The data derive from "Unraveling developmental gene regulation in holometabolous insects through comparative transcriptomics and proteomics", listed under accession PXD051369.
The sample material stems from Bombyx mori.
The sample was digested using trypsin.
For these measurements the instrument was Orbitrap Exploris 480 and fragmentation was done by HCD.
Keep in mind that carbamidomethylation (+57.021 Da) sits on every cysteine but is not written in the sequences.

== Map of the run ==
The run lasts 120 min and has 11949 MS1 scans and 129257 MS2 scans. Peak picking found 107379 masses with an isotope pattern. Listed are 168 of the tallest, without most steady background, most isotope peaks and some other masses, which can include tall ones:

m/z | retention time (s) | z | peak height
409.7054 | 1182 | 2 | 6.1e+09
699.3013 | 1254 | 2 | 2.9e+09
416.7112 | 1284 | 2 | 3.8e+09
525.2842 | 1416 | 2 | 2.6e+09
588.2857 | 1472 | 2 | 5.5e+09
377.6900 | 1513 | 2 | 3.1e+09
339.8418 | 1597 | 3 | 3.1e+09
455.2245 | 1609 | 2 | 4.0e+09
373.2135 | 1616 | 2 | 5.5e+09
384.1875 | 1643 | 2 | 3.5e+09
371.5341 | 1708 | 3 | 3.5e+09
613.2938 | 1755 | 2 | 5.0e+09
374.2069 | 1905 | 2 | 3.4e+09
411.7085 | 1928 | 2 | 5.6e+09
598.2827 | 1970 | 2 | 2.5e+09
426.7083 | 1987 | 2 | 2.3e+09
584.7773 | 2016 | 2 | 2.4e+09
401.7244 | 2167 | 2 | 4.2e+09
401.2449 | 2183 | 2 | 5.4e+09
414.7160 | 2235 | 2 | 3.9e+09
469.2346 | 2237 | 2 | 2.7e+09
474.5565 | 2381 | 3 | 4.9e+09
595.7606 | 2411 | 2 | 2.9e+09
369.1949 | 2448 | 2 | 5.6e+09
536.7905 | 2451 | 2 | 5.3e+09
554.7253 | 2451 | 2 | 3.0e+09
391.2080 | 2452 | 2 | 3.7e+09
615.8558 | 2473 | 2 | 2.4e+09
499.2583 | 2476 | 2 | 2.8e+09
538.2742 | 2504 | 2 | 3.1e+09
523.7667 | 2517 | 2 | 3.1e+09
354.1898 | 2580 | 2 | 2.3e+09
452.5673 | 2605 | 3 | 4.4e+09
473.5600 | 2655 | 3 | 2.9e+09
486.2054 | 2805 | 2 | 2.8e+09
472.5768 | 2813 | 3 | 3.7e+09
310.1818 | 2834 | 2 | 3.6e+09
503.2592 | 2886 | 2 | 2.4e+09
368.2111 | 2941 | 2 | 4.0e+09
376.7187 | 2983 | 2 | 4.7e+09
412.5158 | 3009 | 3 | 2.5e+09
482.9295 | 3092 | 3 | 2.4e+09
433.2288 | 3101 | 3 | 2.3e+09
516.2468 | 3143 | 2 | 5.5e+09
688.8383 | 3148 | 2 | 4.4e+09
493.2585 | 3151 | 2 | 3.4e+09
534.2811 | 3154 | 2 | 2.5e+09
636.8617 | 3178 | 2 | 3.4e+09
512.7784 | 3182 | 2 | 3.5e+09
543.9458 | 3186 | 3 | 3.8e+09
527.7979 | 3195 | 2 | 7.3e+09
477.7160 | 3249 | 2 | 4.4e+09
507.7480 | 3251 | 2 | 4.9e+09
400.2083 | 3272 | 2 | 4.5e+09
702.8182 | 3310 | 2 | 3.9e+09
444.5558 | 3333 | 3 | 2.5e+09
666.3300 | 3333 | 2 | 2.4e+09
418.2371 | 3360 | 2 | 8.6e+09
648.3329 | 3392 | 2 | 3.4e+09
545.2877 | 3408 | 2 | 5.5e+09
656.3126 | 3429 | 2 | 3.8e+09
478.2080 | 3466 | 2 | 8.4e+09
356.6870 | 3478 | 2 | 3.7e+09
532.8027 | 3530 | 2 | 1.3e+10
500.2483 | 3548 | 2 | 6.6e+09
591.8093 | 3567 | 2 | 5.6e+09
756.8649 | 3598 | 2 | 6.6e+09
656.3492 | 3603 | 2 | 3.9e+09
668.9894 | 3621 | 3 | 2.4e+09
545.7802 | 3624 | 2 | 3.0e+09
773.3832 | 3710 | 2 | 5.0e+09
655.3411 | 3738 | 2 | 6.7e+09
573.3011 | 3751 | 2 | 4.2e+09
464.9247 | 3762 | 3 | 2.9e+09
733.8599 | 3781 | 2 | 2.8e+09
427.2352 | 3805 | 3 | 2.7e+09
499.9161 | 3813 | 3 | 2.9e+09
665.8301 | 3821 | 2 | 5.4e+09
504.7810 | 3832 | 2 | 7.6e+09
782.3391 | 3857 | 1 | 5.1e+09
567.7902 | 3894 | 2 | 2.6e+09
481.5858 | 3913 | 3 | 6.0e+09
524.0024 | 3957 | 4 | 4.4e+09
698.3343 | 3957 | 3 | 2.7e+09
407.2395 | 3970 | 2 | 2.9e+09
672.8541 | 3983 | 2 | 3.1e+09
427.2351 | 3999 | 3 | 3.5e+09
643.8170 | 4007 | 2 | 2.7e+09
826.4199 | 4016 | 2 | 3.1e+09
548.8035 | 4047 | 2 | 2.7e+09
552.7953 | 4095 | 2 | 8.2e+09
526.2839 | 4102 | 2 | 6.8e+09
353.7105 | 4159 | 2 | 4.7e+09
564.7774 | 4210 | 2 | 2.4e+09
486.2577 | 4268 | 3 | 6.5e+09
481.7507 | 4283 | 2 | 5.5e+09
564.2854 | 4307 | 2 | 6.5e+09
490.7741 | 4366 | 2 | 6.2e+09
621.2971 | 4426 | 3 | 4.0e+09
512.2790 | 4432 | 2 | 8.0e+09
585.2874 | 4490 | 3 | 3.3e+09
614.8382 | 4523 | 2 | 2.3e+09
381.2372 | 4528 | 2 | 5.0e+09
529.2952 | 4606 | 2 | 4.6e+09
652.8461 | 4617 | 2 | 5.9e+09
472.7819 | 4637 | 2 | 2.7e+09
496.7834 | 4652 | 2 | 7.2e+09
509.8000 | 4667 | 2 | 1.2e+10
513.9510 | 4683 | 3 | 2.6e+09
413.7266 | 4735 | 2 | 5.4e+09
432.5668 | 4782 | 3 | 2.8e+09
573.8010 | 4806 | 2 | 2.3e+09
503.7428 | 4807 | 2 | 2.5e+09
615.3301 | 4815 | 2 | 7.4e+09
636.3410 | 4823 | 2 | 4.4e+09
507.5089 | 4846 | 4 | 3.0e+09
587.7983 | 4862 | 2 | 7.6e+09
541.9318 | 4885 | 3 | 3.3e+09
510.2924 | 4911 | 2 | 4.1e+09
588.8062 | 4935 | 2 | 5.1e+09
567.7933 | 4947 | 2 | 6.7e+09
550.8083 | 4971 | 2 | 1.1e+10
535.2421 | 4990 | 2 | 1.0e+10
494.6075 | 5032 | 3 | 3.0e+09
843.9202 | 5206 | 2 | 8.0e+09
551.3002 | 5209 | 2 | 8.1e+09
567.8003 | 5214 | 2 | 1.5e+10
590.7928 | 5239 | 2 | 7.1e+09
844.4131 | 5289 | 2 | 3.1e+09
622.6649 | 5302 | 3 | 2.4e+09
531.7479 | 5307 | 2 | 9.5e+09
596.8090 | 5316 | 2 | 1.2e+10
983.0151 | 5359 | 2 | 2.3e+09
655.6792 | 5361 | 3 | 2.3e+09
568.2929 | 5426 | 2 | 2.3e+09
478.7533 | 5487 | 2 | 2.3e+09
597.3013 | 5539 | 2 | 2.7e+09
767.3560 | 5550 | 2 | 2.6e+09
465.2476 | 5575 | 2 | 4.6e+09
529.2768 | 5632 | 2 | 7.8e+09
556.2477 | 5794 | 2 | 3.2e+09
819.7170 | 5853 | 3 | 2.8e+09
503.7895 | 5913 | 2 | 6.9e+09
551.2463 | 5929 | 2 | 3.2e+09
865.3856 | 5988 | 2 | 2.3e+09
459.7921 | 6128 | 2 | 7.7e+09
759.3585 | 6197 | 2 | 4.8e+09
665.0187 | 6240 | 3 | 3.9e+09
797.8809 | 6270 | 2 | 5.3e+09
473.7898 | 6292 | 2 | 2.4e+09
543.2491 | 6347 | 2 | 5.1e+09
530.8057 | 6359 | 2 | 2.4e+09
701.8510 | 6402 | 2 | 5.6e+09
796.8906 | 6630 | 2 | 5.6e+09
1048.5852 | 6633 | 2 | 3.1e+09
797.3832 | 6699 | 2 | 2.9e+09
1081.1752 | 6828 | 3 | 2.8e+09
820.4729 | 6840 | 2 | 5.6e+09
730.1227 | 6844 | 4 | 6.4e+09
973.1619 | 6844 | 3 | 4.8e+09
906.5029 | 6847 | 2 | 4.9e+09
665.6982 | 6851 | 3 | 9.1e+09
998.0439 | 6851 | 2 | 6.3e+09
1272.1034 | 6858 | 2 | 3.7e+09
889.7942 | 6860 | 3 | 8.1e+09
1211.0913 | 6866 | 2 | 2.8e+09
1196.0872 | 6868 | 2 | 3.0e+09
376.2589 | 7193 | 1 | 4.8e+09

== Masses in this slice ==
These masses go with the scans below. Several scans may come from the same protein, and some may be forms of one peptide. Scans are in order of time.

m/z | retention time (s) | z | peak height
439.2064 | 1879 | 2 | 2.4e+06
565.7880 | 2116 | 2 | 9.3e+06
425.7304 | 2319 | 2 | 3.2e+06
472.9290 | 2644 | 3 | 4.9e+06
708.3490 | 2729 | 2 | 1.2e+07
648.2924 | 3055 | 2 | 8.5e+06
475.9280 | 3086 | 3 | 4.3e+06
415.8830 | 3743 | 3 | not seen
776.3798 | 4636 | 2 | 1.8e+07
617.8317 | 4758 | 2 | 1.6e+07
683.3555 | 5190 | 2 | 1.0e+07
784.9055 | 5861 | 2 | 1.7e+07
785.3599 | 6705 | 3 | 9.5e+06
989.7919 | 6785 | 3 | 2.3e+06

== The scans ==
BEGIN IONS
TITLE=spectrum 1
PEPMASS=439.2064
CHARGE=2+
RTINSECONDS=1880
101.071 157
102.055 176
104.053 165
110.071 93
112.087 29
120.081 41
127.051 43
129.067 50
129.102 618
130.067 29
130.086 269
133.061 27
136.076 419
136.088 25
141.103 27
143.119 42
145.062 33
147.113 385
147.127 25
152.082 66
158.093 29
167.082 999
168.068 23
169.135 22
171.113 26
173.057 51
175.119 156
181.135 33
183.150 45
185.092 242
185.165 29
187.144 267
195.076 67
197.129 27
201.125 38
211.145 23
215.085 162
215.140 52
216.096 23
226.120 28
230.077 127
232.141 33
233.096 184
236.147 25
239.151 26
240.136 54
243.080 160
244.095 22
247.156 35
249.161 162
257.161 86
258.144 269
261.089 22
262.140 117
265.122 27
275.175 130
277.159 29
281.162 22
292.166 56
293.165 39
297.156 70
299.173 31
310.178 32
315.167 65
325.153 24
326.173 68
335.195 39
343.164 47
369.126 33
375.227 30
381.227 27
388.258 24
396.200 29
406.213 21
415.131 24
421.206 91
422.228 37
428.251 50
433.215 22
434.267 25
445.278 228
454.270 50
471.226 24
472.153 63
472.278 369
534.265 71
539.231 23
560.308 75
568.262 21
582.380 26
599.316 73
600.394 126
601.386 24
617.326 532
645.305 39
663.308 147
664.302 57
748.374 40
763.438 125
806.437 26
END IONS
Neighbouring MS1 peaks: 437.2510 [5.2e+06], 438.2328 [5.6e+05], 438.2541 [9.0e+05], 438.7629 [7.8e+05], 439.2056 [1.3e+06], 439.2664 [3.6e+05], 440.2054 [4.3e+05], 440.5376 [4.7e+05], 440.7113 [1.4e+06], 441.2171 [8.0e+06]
Candidates:
- EMGDGLQK (secure)
Explained peaks: y1 147.113 | y2 275.175 | y3 388.258 | y4 445.278 | y5 560.308 | y6 617.326 | y7 748.374 | b2 261.089 | y1-H2O 129.102 | y1-NH3 130.086 | y2-H2O 257.161 | y2-NH3 258.144 | y4-NH3 428.251 | y6-H2O 599.316 | b2-H2O 243.080 | b4-H2O 415.131 | b5-H2O 472.153 | a1 102.055 | a2 233.096 | internal GDG 230.077 | internal GLQ 299.173 | internal GDGL 343.164 | imm. Q 101.071 | imm. M 104.053

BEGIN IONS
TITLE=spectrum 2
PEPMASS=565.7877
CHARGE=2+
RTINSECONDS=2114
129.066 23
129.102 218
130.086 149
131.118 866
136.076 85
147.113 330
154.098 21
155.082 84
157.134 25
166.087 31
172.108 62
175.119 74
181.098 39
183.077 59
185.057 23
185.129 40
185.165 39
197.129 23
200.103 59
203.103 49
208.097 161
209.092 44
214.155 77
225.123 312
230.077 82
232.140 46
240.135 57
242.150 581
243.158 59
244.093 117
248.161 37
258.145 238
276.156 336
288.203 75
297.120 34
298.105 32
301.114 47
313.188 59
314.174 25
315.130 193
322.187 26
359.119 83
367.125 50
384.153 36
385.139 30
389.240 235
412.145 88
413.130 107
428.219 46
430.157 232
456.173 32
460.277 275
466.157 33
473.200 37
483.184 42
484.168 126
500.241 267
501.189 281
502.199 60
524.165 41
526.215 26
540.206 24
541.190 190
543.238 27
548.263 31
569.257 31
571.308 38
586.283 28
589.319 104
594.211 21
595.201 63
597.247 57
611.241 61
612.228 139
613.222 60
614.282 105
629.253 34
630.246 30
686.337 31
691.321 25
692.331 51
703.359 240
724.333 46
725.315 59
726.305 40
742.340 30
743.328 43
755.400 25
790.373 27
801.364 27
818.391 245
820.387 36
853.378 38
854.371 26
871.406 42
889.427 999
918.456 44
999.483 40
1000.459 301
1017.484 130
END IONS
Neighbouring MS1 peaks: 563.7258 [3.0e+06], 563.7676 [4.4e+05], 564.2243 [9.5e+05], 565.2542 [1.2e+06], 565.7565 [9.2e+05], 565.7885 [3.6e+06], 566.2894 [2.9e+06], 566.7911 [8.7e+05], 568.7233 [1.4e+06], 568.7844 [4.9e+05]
Candidates:
- IQADNEAIEK (secure)
Explained peaks: y1 147.113 | y2 276.156 | y3 389.240 | y4 460.277 | y5 589.319 | y6 703.359 | y7 818.391 | y8 889.427 | y9 1017.484 | b2 242.150 | b3 313.188 | b4 428.219 | b7 742.340 | y1-H2O 129.102 | y1-NH3 130.086 | y2-H2O 258.145 | y5-H2O 571.308 | y6-NH3 686.337 | y7-NH3 801.364 | y9-H2O 999.483 | y9-NH3 1000.459 | y9-H2O++ 500.241 | b2-NH3 225.123 | b7-H2O 724.333 | b7-NH3 725.315 | a2 214.155 | internal AI-CO 157.134 | internal QA-CO 172.108 | internal AI 185.129 | internal QA 200.103 | internal DN 230.077 | internal NE 244.093 | internal ADN 301.114 | internal EAI 314.174 | internal QAD 315.130 | internal DNE 359.119 | internal ADNE 430.157

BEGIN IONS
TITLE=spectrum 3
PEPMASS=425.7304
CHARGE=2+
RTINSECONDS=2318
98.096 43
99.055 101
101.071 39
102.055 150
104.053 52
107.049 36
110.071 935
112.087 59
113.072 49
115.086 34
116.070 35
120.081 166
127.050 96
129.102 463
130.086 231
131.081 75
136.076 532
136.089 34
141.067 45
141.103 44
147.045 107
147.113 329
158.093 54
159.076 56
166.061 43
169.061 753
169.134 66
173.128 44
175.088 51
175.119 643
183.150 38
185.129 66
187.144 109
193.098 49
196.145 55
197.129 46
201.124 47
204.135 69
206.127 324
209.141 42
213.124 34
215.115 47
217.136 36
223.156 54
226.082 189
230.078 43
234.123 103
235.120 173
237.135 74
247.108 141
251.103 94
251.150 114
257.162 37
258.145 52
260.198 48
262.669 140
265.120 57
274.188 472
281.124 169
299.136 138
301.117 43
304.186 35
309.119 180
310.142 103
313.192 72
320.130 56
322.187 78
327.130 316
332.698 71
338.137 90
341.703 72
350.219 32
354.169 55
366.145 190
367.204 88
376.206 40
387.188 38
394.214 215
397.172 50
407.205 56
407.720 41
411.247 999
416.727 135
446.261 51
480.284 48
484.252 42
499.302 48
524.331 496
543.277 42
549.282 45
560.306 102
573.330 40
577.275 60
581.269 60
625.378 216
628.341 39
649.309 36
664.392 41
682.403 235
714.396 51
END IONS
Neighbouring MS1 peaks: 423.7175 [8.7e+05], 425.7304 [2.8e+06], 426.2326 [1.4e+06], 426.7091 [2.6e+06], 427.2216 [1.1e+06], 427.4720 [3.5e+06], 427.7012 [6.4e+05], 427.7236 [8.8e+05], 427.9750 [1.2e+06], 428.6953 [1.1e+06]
Candidates:
- AN[Ammonia-loss]GTLHVR (favoured)
Explained peaks: y1 175.119 | y2 274.188 | y3 411.247 | y4 524.331 | y4++ 262.669 | y5 625.378 | y5++ 313.192 | y6 682.403 | y6++ 341.703 | b2 169.061 | b3 226.082 | b4 327.130 | b6 577.275 | y1-NH3 158.093 | y2-NH3 257.162 | y5-H2O++ 304.186 | y6-H2O 664.392 | y6-H2O++ 332.698 | b4-H2O 309.119 | a2 141.067 | a4 299.136 | a6 549.282 | precursor-H2O++ 416.727 | internal GT-CO 131.081 | internal GT 159.076 | internal HV-CO 209.141 | internal LH-CO 223.156 | internal HV 237.135 | internal LH 251.150 | internal LHV 350.219 | imm. H 110.071 | imm. R-NH3 112.087

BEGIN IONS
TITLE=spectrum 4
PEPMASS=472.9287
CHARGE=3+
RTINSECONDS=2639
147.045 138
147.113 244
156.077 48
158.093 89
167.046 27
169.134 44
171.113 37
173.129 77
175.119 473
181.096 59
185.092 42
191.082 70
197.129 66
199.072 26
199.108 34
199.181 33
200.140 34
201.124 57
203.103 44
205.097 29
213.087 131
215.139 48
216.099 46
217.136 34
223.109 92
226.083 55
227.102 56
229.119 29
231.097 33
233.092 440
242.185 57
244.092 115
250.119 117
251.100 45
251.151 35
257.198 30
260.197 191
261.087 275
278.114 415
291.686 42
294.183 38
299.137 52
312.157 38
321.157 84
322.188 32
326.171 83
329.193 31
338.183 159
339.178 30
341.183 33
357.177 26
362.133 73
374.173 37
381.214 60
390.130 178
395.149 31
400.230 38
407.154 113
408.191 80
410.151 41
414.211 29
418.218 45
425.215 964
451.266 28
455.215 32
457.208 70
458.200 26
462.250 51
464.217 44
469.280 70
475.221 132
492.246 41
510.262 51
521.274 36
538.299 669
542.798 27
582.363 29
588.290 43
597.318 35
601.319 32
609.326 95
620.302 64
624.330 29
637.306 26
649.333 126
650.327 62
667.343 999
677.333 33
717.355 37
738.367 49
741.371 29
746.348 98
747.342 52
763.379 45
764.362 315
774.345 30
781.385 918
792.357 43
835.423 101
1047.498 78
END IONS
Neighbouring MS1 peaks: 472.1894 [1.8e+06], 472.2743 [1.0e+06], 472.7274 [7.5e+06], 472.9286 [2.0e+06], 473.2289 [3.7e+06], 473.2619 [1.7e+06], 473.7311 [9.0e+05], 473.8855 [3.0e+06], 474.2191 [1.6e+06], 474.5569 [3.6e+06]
Candidates:
- LKKPDPEVESFK (probable)
Explained peaks: y1 147.113 | y2 294.183 | y3 381.214 | y4 510.262 | y5 609.326 | y6 738.367 | y7 835.423 | y7++ 418.218 | y9 1047.498 | y10++ 588.290 | b2 242.185 | b5 582.363 | b5++ 291.686 | y4-H2O 492.246
Further peaks fit a co-eluting peptide: YNELSYR, 2+, precursor 472.73. Ions: y1 175.119 | b2 278.114 | y2 338.183 | b3 407.154 | y3 425.215 | y4 538.299 | y5 667.343 | y6 781.385

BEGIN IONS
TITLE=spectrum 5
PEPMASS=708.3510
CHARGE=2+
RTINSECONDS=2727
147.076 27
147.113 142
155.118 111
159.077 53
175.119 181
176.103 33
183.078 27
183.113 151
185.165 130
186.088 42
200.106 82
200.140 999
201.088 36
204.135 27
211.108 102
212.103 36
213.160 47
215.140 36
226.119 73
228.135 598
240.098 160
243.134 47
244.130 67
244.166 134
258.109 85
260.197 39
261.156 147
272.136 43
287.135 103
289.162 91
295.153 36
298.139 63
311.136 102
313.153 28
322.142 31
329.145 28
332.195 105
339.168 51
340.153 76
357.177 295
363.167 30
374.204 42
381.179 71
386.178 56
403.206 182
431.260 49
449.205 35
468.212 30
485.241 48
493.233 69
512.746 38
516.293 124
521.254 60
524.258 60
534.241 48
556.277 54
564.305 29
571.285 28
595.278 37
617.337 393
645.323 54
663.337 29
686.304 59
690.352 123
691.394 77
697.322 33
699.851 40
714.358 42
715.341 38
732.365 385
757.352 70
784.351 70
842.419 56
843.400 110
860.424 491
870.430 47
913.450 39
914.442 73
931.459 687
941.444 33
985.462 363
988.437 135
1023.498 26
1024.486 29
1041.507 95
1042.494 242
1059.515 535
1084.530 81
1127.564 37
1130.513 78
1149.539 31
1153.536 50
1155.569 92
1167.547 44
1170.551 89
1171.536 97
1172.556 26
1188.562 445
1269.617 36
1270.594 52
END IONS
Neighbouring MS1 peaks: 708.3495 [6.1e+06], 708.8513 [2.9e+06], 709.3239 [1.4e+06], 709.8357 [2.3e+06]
Candidates:
- NLEQAQDTLNNR (secure)
Explained peaks: y1 175.119 | y2 289.162 | y3 403.206 | y4 516.293 | y5 617.337 | y6 732.365 | y7 860.424 | y8 931.459 | y9 1059.515 | y10 1188.562 | b2 228.135 | b3 357.177 | b4 485.241 | b5 556.277 | y2-NH3 272.136 | y3-NH3 386.178 | y6-H2O 714.358 | y6-NH3 715.341 | y7-H2O 842.419 | y7-NH3 843.400 | y8-H2O 913.450 | y8-NH3 914.442 | y9-H2O 1041.507 | y9-NH3 1042.494 | y9-H2O++ 521.254 | y10-H2O 1170.551 | y10-NH3 1171.536 | b2-NH3 211.108 | b3-H2O 339.168 | b3-NH3 340.153 | b4-NH3 468.212 | a2 200.140 | internal TL 215.140 | internal EQ-H2O 240.098 | internal LE 243.134 | internal EQ 258.109 | internal EQA-H2O 311.136 | internal EQA 329.145
Further peaks fit a co-eluting peptide: TGQAAGFSYSDANK, 2+, precursor 708.82. Ions: y1 147.113 | b2 159.077 | y2 261.156 | b3 287.135 | y3 332.195 | y7 784.351 | y9 988.437 | y11 1130.513

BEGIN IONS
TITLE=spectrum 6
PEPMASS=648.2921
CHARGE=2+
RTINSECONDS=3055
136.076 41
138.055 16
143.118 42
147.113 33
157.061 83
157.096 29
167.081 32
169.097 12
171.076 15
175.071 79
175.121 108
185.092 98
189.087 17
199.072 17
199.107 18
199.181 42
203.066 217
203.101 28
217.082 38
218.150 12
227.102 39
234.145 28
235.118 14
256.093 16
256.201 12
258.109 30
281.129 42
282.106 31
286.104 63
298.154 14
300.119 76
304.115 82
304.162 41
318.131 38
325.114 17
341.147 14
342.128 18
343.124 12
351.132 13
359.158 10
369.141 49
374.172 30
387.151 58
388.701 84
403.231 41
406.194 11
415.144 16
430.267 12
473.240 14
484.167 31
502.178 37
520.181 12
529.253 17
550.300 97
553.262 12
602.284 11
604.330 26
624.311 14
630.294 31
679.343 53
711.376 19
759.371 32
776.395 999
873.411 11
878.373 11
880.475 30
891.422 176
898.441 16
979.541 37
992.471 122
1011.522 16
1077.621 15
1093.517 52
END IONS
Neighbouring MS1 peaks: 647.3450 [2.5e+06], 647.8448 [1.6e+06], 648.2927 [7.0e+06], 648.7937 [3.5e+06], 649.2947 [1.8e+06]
Candidates:
- SDTTDPEFVER (secure)
Explained peaks: y1 175.121 | y2 304.162 | y3 403.231 | y4 550.300 | y5 679.343 | y6 776.395 | y6++ 388.701 | y7 891.422 | y8 992.471 | y9 1093.517 | b2 203.066 | b3 304.115 | y6-NH3 759.371 | y7-H2O 873.411 | b3-H2O 286.104 | b4-H2O 387.151 | b5-H2O 502.178 | a2 175.071 | internal TT-H2O 185.092 | internal DT-CO 189.087 | internal DT-H2O 199.072 | internal PE-CO 199.107 | internal TT 203.101 | internal DT 217.082 | internal PE 227.102 | internal DTT-H2O 300.119 | internal DTT 318.131 | internal DPE 342.128 | internal PEF 374.172 | internal PEFV 473.240 | internal PEFVE 602.284

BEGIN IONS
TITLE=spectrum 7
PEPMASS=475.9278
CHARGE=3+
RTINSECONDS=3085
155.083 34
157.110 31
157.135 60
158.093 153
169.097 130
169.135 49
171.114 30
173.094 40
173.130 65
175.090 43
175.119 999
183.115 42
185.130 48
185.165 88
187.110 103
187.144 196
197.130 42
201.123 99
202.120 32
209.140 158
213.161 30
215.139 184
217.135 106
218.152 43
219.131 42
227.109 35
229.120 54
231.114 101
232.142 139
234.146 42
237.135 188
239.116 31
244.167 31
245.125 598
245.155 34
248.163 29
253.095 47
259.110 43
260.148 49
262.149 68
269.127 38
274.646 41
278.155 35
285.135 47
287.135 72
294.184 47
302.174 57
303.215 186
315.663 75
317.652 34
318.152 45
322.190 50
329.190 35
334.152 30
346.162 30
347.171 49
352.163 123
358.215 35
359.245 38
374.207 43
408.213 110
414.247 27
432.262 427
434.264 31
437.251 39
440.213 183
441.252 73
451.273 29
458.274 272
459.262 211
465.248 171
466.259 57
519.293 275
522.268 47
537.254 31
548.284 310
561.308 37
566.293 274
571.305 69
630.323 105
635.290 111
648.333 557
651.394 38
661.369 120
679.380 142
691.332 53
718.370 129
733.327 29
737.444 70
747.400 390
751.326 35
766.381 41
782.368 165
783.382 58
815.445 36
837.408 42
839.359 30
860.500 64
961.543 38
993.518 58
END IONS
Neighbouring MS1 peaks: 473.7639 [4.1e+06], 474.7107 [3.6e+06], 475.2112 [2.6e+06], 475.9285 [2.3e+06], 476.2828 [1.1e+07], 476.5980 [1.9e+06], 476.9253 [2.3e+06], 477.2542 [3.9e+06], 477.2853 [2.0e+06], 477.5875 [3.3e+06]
Candidates:
- HVDITIVESEKR (secure)
Explained peaks: y1 175.119 | y2 303.215 | y3 432.262 | y4 519.293 | y4++ 260.148 | y5 648.333 | y6 747.400 | y6++ 374.207 | y7 860.500 | y8 961.543 | b2 237.135 | b3 352.163 | b4 465.248 | b5 566.293 | b6 679.380 | y1-H2O 157.110 | y1-NH3 158.093 | y3-H2O 414.247 | y5-H2O 630.323 | y5-H2O++ 315.663 | b3-H2O 334.152 | b5-H2O 548.284 | b5-H2O++ 274.646 | b6-H2O 661.369 | a2 209.140 | a4 437.251 | internal IV-CO 185.165 | internal IT-CO 187.144 | internal IT-H2O 197.130 | internal DI-CO 201.123 | internal IV 213.161 | internal IT 215.139 | internal DI 229.120

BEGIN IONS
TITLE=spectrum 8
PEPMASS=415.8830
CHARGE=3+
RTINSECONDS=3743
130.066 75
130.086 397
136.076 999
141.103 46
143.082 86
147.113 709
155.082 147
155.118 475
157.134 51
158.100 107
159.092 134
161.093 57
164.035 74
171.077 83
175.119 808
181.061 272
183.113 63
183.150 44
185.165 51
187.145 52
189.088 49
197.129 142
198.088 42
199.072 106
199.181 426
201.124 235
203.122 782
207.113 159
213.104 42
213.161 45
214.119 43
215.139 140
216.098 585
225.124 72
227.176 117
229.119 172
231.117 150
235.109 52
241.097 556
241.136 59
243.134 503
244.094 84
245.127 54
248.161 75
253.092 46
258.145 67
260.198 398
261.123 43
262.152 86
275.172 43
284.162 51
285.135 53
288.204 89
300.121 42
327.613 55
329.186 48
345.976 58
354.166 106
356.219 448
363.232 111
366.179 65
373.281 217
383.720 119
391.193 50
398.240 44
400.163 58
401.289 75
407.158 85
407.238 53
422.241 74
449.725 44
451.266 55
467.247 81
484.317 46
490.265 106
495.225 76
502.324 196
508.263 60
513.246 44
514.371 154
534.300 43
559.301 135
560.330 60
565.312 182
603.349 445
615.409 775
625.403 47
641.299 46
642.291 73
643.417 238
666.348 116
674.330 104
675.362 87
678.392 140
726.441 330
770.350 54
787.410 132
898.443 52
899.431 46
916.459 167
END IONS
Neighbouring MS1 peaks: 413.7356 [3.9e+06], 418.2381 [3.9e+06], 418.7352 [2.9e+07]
Candidates:
- VMVEIDHFQK (secure)
Explained peaks: y1 147.113 | y2 275.172 | y3 422.241 | y4 559.301 | y5 674.330 | y6 787.410 | y7 916.459 | y8++ 508.263 | b2 231.117 | y1-NH3 130.086 | y2-NH3 258.145 | y7-H2O 898.443 | y7-NH3 899.431 | y7-H2O++ 449.725 | b2-H2O 213.104 | a2 203.122

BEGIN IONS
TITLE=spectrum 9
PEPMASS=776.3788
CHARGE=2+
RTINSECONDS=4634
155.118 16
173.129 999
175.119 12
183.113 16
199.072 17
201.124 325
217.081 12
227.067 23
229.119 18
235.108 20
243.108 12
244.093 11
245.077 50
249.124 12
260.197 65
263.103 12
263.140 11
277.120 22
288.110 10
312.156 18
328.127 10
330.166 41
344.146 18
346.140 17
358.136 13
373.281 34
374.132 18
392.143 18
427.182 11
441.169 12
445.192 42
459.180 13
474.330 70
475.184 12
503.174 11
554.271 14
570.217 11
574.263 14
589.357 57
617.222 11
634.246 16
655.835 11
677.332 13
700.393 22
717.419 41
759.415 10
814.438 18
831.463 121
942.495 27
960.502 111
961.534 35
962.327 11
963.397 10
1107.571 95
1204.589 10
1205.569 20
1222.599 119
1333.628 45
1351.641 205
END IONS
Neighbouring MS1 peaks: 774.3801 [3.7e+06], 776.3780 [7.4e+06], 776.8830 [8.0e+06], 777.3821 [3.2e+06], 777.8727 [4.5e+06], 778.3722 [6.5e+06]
Candidates:
- TVEDFENQDTLLK (secure)
Explained peaks: y2 260.197 | y3 373.281 | y4 474.330 | y5 589.357 | y6 717.419 | y7 831.463 | y8 960.502 | y9 1107.571 | y10 1222.599 | y11 1351.641 | b2 201.124 | b3 330.166 | b4 445.192 | y6-NH3 700.393 | y7-NH3 814.438 | y8-H2O 942.495 | y10-H2O 1204.589 | y10-NH3 1205.569 | y11-H2O 1333.628 | b2-H2O 183.113 | b3-H2O 312.156 | b4-H2O 427.182 | a2 173.129 | internal DT-H2O 199.072 | internal DT 217.081 | internal ED-H2O 227.067 | internal VE 229.119 | internal DF-CO 235.108 | internal NQ 243.108 | internal EN 244.093 | internal ED 245.077 | internal FE-CO 249.124 | internal DF 263.103 | internal FE 277.120 | internal VED 344.146 | internal NQD 358.136 | internal EDF-H2O 374.132 | internal EDF 392.143

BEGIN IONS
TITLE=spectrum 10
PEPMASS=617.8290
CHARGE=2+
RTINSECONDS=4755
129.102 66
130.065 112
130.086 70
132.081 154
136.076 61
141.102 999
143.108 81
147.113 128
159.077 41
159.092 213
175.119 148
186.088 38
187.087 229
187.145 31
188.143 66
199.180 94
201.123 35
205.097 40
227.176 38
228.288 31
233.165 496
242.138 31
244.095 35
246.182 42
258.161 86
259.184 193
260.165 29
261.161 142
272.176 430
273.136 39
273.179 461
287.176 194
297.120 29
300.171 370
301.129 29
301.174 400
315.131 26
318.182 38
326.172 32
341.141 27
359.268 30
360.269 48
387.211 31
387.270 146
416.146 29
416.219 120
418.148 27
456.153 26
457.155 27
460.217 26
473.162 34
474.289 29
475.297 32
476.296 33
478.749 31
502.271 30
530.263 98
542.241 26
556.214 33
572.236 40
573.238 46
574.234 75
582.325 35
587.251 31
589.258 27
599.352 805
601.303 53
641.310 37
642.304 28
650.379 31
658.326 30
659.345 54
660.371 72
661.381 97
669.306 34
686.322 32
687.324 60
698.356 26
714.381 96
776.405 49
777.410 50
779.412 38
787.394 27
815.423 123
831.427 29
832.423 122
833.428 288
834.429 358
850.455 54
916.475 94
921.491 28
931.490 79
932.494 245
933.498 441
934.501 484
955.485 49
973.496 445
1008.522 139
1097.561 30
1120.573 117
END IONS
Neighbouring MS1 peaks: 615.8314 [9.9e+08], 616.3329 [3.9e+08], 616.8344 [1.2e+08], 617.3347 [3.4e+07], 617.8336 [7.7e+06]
Candidates:
- LFGTTDPDIVR with an M+1 precursor (secure)
Explained peaks: y1 175.119 | y3 387.270 | y5 599.352 | y6 714.381 | y7 815.423 | y8 916.475 | y9 973.496 | y10 1120.573 | b2 261.161 | b3 318.182 | y5-NH3 582.325 | y9-H2O 955.485 | b3-H2O 300.171 | b5-H2O 502.271 | a2 233.165 | internal PDI 326.172

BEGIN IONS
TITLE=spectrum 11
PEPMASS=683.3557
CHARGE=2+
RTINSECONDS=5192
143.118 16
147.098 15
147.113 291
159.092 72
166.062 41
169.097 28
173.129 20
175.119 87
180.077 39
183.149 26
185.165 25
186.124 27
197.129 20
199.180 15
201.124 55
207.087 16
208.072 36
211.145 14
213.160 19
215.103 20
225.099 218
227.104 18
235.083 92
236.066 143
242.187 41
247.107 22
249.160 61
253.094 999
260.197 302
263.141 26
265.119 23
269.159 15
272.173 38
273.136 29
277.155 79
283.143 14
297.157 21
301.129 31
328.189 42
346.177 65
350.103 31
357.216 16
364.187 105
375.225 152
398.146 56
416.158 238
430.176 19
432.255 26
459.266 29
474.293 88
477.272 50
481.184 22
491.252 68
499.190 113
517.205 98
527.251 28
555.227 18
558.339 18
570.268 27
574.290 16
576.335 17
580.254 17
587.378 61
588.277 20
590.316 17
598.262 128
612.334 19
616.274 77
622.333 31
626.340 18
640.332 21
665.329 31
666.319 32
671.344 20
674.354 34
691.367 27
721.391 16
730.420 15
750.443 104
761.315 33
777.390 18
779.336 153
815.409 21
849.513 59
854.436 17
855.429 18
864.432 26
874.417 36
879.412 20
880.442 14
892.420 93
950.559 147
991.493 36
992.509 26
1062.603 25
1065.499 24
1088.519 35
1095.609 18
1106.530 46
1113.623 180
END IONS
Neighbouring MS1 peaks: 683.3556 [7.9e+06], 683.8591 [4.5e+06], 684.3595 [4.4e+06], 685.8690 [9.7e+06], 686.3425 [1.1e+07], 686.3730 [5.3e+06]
Candidates:
- DHYTVYLVDLK (secure)
Explained peaks: y1 147.113 | y2 260.197 | y3 375.225 | y4 474.293 | y5 587.378 | y6 750.443 | y7 849.513 | y8 950.559 | y9 1113.623 | b2 253.094 | b3 416.158 | b4 517.205 | b5 616.274 | b6 779.336 | b7 892.420 | b8 991.493 | y2-H2O 242.187 | y3-H2O 357.216 | y9-H2O 1095.609 | b2-H2O 235.083 | b3-H2O 398.146 | b4-H2O 499.190 | b5-H2O 598.262 | b7-H2O 874.417 | a2 225.099 | a5 588.277 | a7 864.432 | precursor-H2O++ 674.354 | internal TV-CO 173.129 | internal LV-CO 185.165 | internal TV 201.124 | internal LV 213.160 | internal VD 215.103 | internal YT-H2O 247.107 | internal YL-CO 249.160 | internal VY 263.141 | internal YT 265.119 | internal HY-CO 273.136 | internal YL 277.155 | internal HY 301.129 | internal LVD 328.189 | internal YTV-H2O 346.177 | internal YTV 364.187 | internal TVYL 477.272 | internal YLVD 491.252 | internal YTVY 527.251

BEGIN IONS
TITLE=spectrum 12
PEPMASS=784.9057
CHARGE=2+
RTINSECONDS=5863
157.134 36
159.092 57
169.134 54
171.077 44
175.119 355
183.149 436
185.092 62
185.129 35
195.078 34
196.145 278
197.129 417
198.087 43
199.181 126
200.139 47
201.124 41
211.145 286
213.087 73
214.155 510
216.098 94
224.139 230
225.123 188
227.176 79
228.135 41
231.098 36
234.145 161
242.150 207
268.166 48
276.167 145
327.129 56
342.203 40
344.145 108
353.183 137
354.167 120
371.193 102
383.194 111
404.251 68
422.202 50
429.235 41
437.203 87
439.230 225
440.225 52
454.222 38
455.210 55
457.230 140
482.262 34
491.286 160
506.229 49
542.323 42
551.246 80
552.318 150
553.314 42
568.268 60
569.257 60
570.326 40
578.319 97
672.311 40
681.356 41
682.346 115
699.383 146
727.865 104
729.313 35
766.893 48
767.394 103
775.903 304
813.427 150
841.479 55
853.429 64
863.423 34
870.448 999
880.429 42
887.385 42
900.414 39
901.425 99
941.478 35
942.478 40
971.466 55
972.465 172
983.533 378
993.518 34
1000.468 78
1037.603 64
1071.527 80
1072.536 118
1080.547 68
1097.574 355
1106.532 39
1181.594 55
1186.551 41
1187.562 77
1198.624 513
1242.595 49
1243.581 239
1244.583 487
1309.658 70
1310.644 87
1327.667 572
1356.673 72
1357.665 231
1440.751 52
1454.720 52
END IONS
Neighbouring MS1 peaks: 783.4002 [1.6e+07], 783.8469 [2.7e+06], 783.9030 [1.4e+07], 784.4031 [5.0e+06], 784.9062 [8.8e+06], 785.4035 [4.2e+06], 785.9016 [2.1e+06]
Candidates:
- QLETNLGNFLYTR (secure)
Explained peaks: y1 175.119 | y2 276.167 | y3 439.230 | y4 552.318 | y5 699.383 | y6 813.427 | y8 983.533 | y9 1097.574 | y10 1198.624 | y11 1327.667 | y12 1440.751 | b2 242.150 | b3 371.193 | y3-NH3 422.202 | y7-NH3 853.429 | y9-NH3 1080.547 | y10-NH3 1181.594 | y11-H2O 1309.658 | y11-NH3 1310.644 | b2-H2O 224.139 | b2-NH3 225.123 | b3-H2O 353.183 | b3-NH3 354.167 | b4-NH3 455.210 | b5-H2O 568.268 | b5-NH3 569.257 | b6-H2O 681.356 | b6-NH3 682.346 | b9-NH3 1000.468 | a2 214.155 | precursor-H2O++ 775.903 | internal TN-H2O 198.087 | internal NL-CO 200.139 | internal ET-H2O 213.087 | internal TN 216.098 | internal NL 228.135 | internal ET 231.098

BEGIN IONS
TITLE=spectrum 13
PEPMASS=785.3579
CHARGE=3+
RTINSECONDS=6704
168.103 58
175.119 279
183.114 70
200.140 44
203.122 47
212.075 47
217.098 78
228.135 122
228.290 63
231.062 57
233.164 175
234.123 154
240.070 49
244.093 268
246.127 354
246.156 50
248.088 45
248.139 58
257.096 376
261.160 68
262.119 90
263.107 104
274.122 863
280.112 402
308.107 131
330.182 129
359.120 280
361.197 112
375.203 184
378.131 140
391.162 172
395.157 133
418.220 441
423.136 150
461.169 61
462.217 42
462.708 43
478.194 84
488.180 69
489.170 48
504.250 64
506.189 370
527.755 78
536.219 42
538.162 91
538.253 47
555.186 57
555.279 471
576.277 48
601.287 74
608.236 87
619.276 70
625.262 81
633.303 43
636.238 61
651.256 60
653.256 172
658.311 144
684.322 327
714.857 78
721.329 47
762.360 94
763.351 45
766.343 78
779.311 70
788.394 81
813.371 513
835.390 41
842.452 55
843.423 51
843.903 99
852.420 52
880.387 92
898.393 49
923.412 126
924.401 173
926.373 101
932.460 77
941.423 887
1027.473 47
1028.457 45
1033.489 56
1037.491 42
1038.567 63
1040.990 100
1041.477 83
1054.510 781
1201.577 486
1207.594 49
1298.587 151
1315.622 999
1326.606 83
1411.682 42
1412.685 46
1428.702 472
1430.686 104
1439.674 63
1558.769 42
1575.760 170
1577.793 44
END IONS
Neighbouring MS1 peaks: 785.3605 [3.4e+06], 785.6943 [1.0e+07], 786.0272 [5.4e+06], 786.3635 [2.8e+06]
Candidates:
- LCFDDQFINFLQEEHGWR (secure)
Explained peaks: y1 175.119 | y2 361.197 | y3 418.220 | y4 555.279 | y5 684.322 | y6 813.371 | y7 941.423 | y8 1054.510 | y8++ 527.755 | y9 1201.577 | y9++ 601.287 | y10 1315.622 | y10++ 658.311 | y11 1428.702 | y11++ 714.857 | y12 1575.760 | y12++ 788.394 | y13++ 852.420 | y16++ 1040.990 | b2 274.122 | b4 536.219 | b6 779.311 | b7 926.373 | y4-NH3 538.253 | y7-H2O 923.412 | y7-NH3 924.401 | y7-NH3++ 462.708 | y8-NH3 1037.491 | y10-NH3 1298.587 | y11-NH3 1411.682 | y13-H2O++ 843.423 | y13-NH3++ 843.903 | a2 246.127 | internal IN-CO 200.140 | internal IN 228.135 | internal DD 231.062 | internal FI-CO 233.164 | internal NF-CO 234.123 | internal DQ 244.093 | internal FI 261.160 | internal NF 262.119 | internal CF-CO 280.112 | internal CF 308.107 | internal DDQ 359.120 | internal FIN 375.203 | internal FDD 378.131 | internal DQF 391.162 | internal CFD 423.136 | internal DQFI 504.250 | internal FDDQ 506.189 | internal CFDD 538.162 | y11-NH3 M+1 1412.685

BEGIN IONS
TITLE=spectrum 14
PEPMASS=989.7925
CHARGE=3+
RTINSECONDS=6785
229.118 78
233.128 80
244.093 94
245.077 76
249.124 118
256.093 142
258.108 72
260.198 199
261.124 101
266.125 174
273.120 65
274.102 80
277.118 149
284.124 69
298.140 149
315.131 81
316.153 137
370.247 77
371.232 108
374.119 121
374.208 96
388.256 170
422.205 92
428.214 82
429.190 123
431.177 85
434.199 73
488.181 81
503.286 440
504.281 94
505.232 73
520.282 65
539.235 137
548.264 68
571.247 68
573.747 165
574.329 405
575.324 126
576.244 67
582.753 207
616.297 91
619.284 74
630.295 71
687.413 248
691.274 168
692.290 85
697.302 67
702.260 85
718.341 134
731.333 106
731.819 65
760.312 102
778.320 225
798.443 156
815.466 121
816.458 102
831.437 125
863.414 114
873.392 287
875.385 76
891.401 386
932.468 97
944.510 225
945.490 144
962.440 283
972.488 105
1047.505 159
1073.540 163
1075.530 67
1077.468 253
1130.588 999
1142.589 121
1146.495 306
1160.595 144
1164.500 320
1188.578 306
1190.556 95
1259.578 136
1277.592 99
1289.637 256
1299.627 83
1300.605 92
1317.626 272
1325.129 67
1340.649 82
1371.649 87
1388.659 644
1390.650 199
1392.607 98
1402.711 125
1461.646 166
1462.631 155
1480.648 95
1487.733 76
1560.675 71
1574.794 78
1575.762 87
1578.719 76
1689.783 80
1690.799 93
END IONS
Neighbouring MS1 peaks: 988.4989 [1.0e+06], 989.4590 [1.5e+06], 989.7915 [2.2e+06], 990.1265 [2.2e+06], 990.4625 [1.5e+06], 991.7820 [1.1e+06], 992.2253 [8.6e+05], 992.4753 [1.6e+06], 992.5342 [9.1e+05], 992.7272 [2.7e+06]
Candidates:
- AGHYFDSIADSIDSVAEDEEQLADQLK with an M+1 precursor (secure)
Explained peaks: y2 260.198 | y3 388.256 | y4 503.286 | y5 574.329 | y6 687.413 | y7 815.466 | y8 944.510 | y9 1073.540 | y10 1188.578 | y11 1317.626 | y12 1388.659 | y13 1487.733 | y15 1689.783 | b3 266.125 | b4 429.190 | b6 691.274 | b7 778.320 | b8 891.401 | b9 962.440 | b10 1077.468 | b10++ 539.235 | b11 1164.500 | b11++ 582.753 | b12 1277.592 | b13 1392.607 | b15 1578.719 | y3-H2O 370.247 | y3-NH3 371.232 | y7-NH3 798.443 | y11-H2O 1299.627 | y11-NH3 1300.605 | y12-NH3 1371.649 | b7-H2O 760.312 | b8-H2O 873.392 | b11-H2O 1146.495 | b11-H2O++ 573.747 | b12-H2O 1259.578 | b12-H2O++ 630.295 | b14-H2O 1461.646 | a8 863.414 | internal ID 229.118 | internal DQ 244.093 | internal ED 245.077 | internal EQ 258.108 | internal DSI-H2O 298.140 | internal ADQ 315.131 | internal DSI 316.153 | internal EDE 374.119 | internal QLAD 428.214 | internal DSID 431.177 | y15 M+1 1690.799

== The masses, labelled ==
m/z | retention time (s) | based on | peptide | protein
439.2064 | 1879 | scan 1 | EMGDGLQK | PX domain-containing protein (A0A8R2DNT8)
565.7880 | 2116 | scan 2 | IQADNEAIEK | PX domain-containing protein (A0A8R2DNT8)
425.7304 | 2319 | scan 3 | AN[Ammonia-loss]GTLHVR (uncertain) | PX domain-containing protein (A0A8R2DNT8), if the peptide is right
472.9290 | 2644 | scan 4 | LKKPDPEVESFK | PX domain-containing protein (A0A8R2DNT8)
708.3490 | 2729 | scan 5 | NLEQAQDTLNNR | PX domain-containing protein (A0A8R2DNT8)
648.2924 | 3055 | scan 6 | SDTTDPEFVER | PX domain-containing protein (A0A8R2DNT8)
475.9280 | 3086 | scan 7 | HVDITIVESEKR | PX domain-containing protein (A0A8R2DNT8)
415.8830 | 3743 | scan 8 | VMVEIDHFQK | PX domain-containing protein (A0A8R2DNT8)
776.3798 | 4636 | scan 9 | TVEDFENQDTLLK | PX domain-containing protein (A0A8R2DNT8)
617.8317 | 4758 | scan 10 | LFGTTDPDIVR with an M+1 precursor | PX domain-containing protein (A0A8R2DNT8)
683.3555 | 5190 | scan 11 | DHYTVYLVDLK | PX domain-containing protein (A0A8R2DNT8)
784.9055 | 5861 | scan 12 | QLETNLGNFLYTR | PX domain-containing protein (A0A8R2DNT8)
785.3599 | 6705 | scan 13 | LCFDDQFINFLQEEHGWR | PX domain-containing protein (A0A8R2DNT8)
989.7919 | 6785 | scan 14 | AGHYFDSIADSIDSVAEDEEQLADQLK with an M+1 precursor | PX domain-containing protein (A0A8R2DNT8)

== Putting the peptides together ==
- Scans 1, 2, 4, 5, 6, 7, 8, 9, 10, 11, 12, 13 and 14: 13 peptides of PX domain-containing protein (A0A8R2DNT8). These scans cover residues 19-43, 52-62, 116-126, 144-161, 186-197, 202-214, 244-278, 300-311, 329-339, 350-359 and 371-380 of its 419 residues. Scan 3 may belong here too.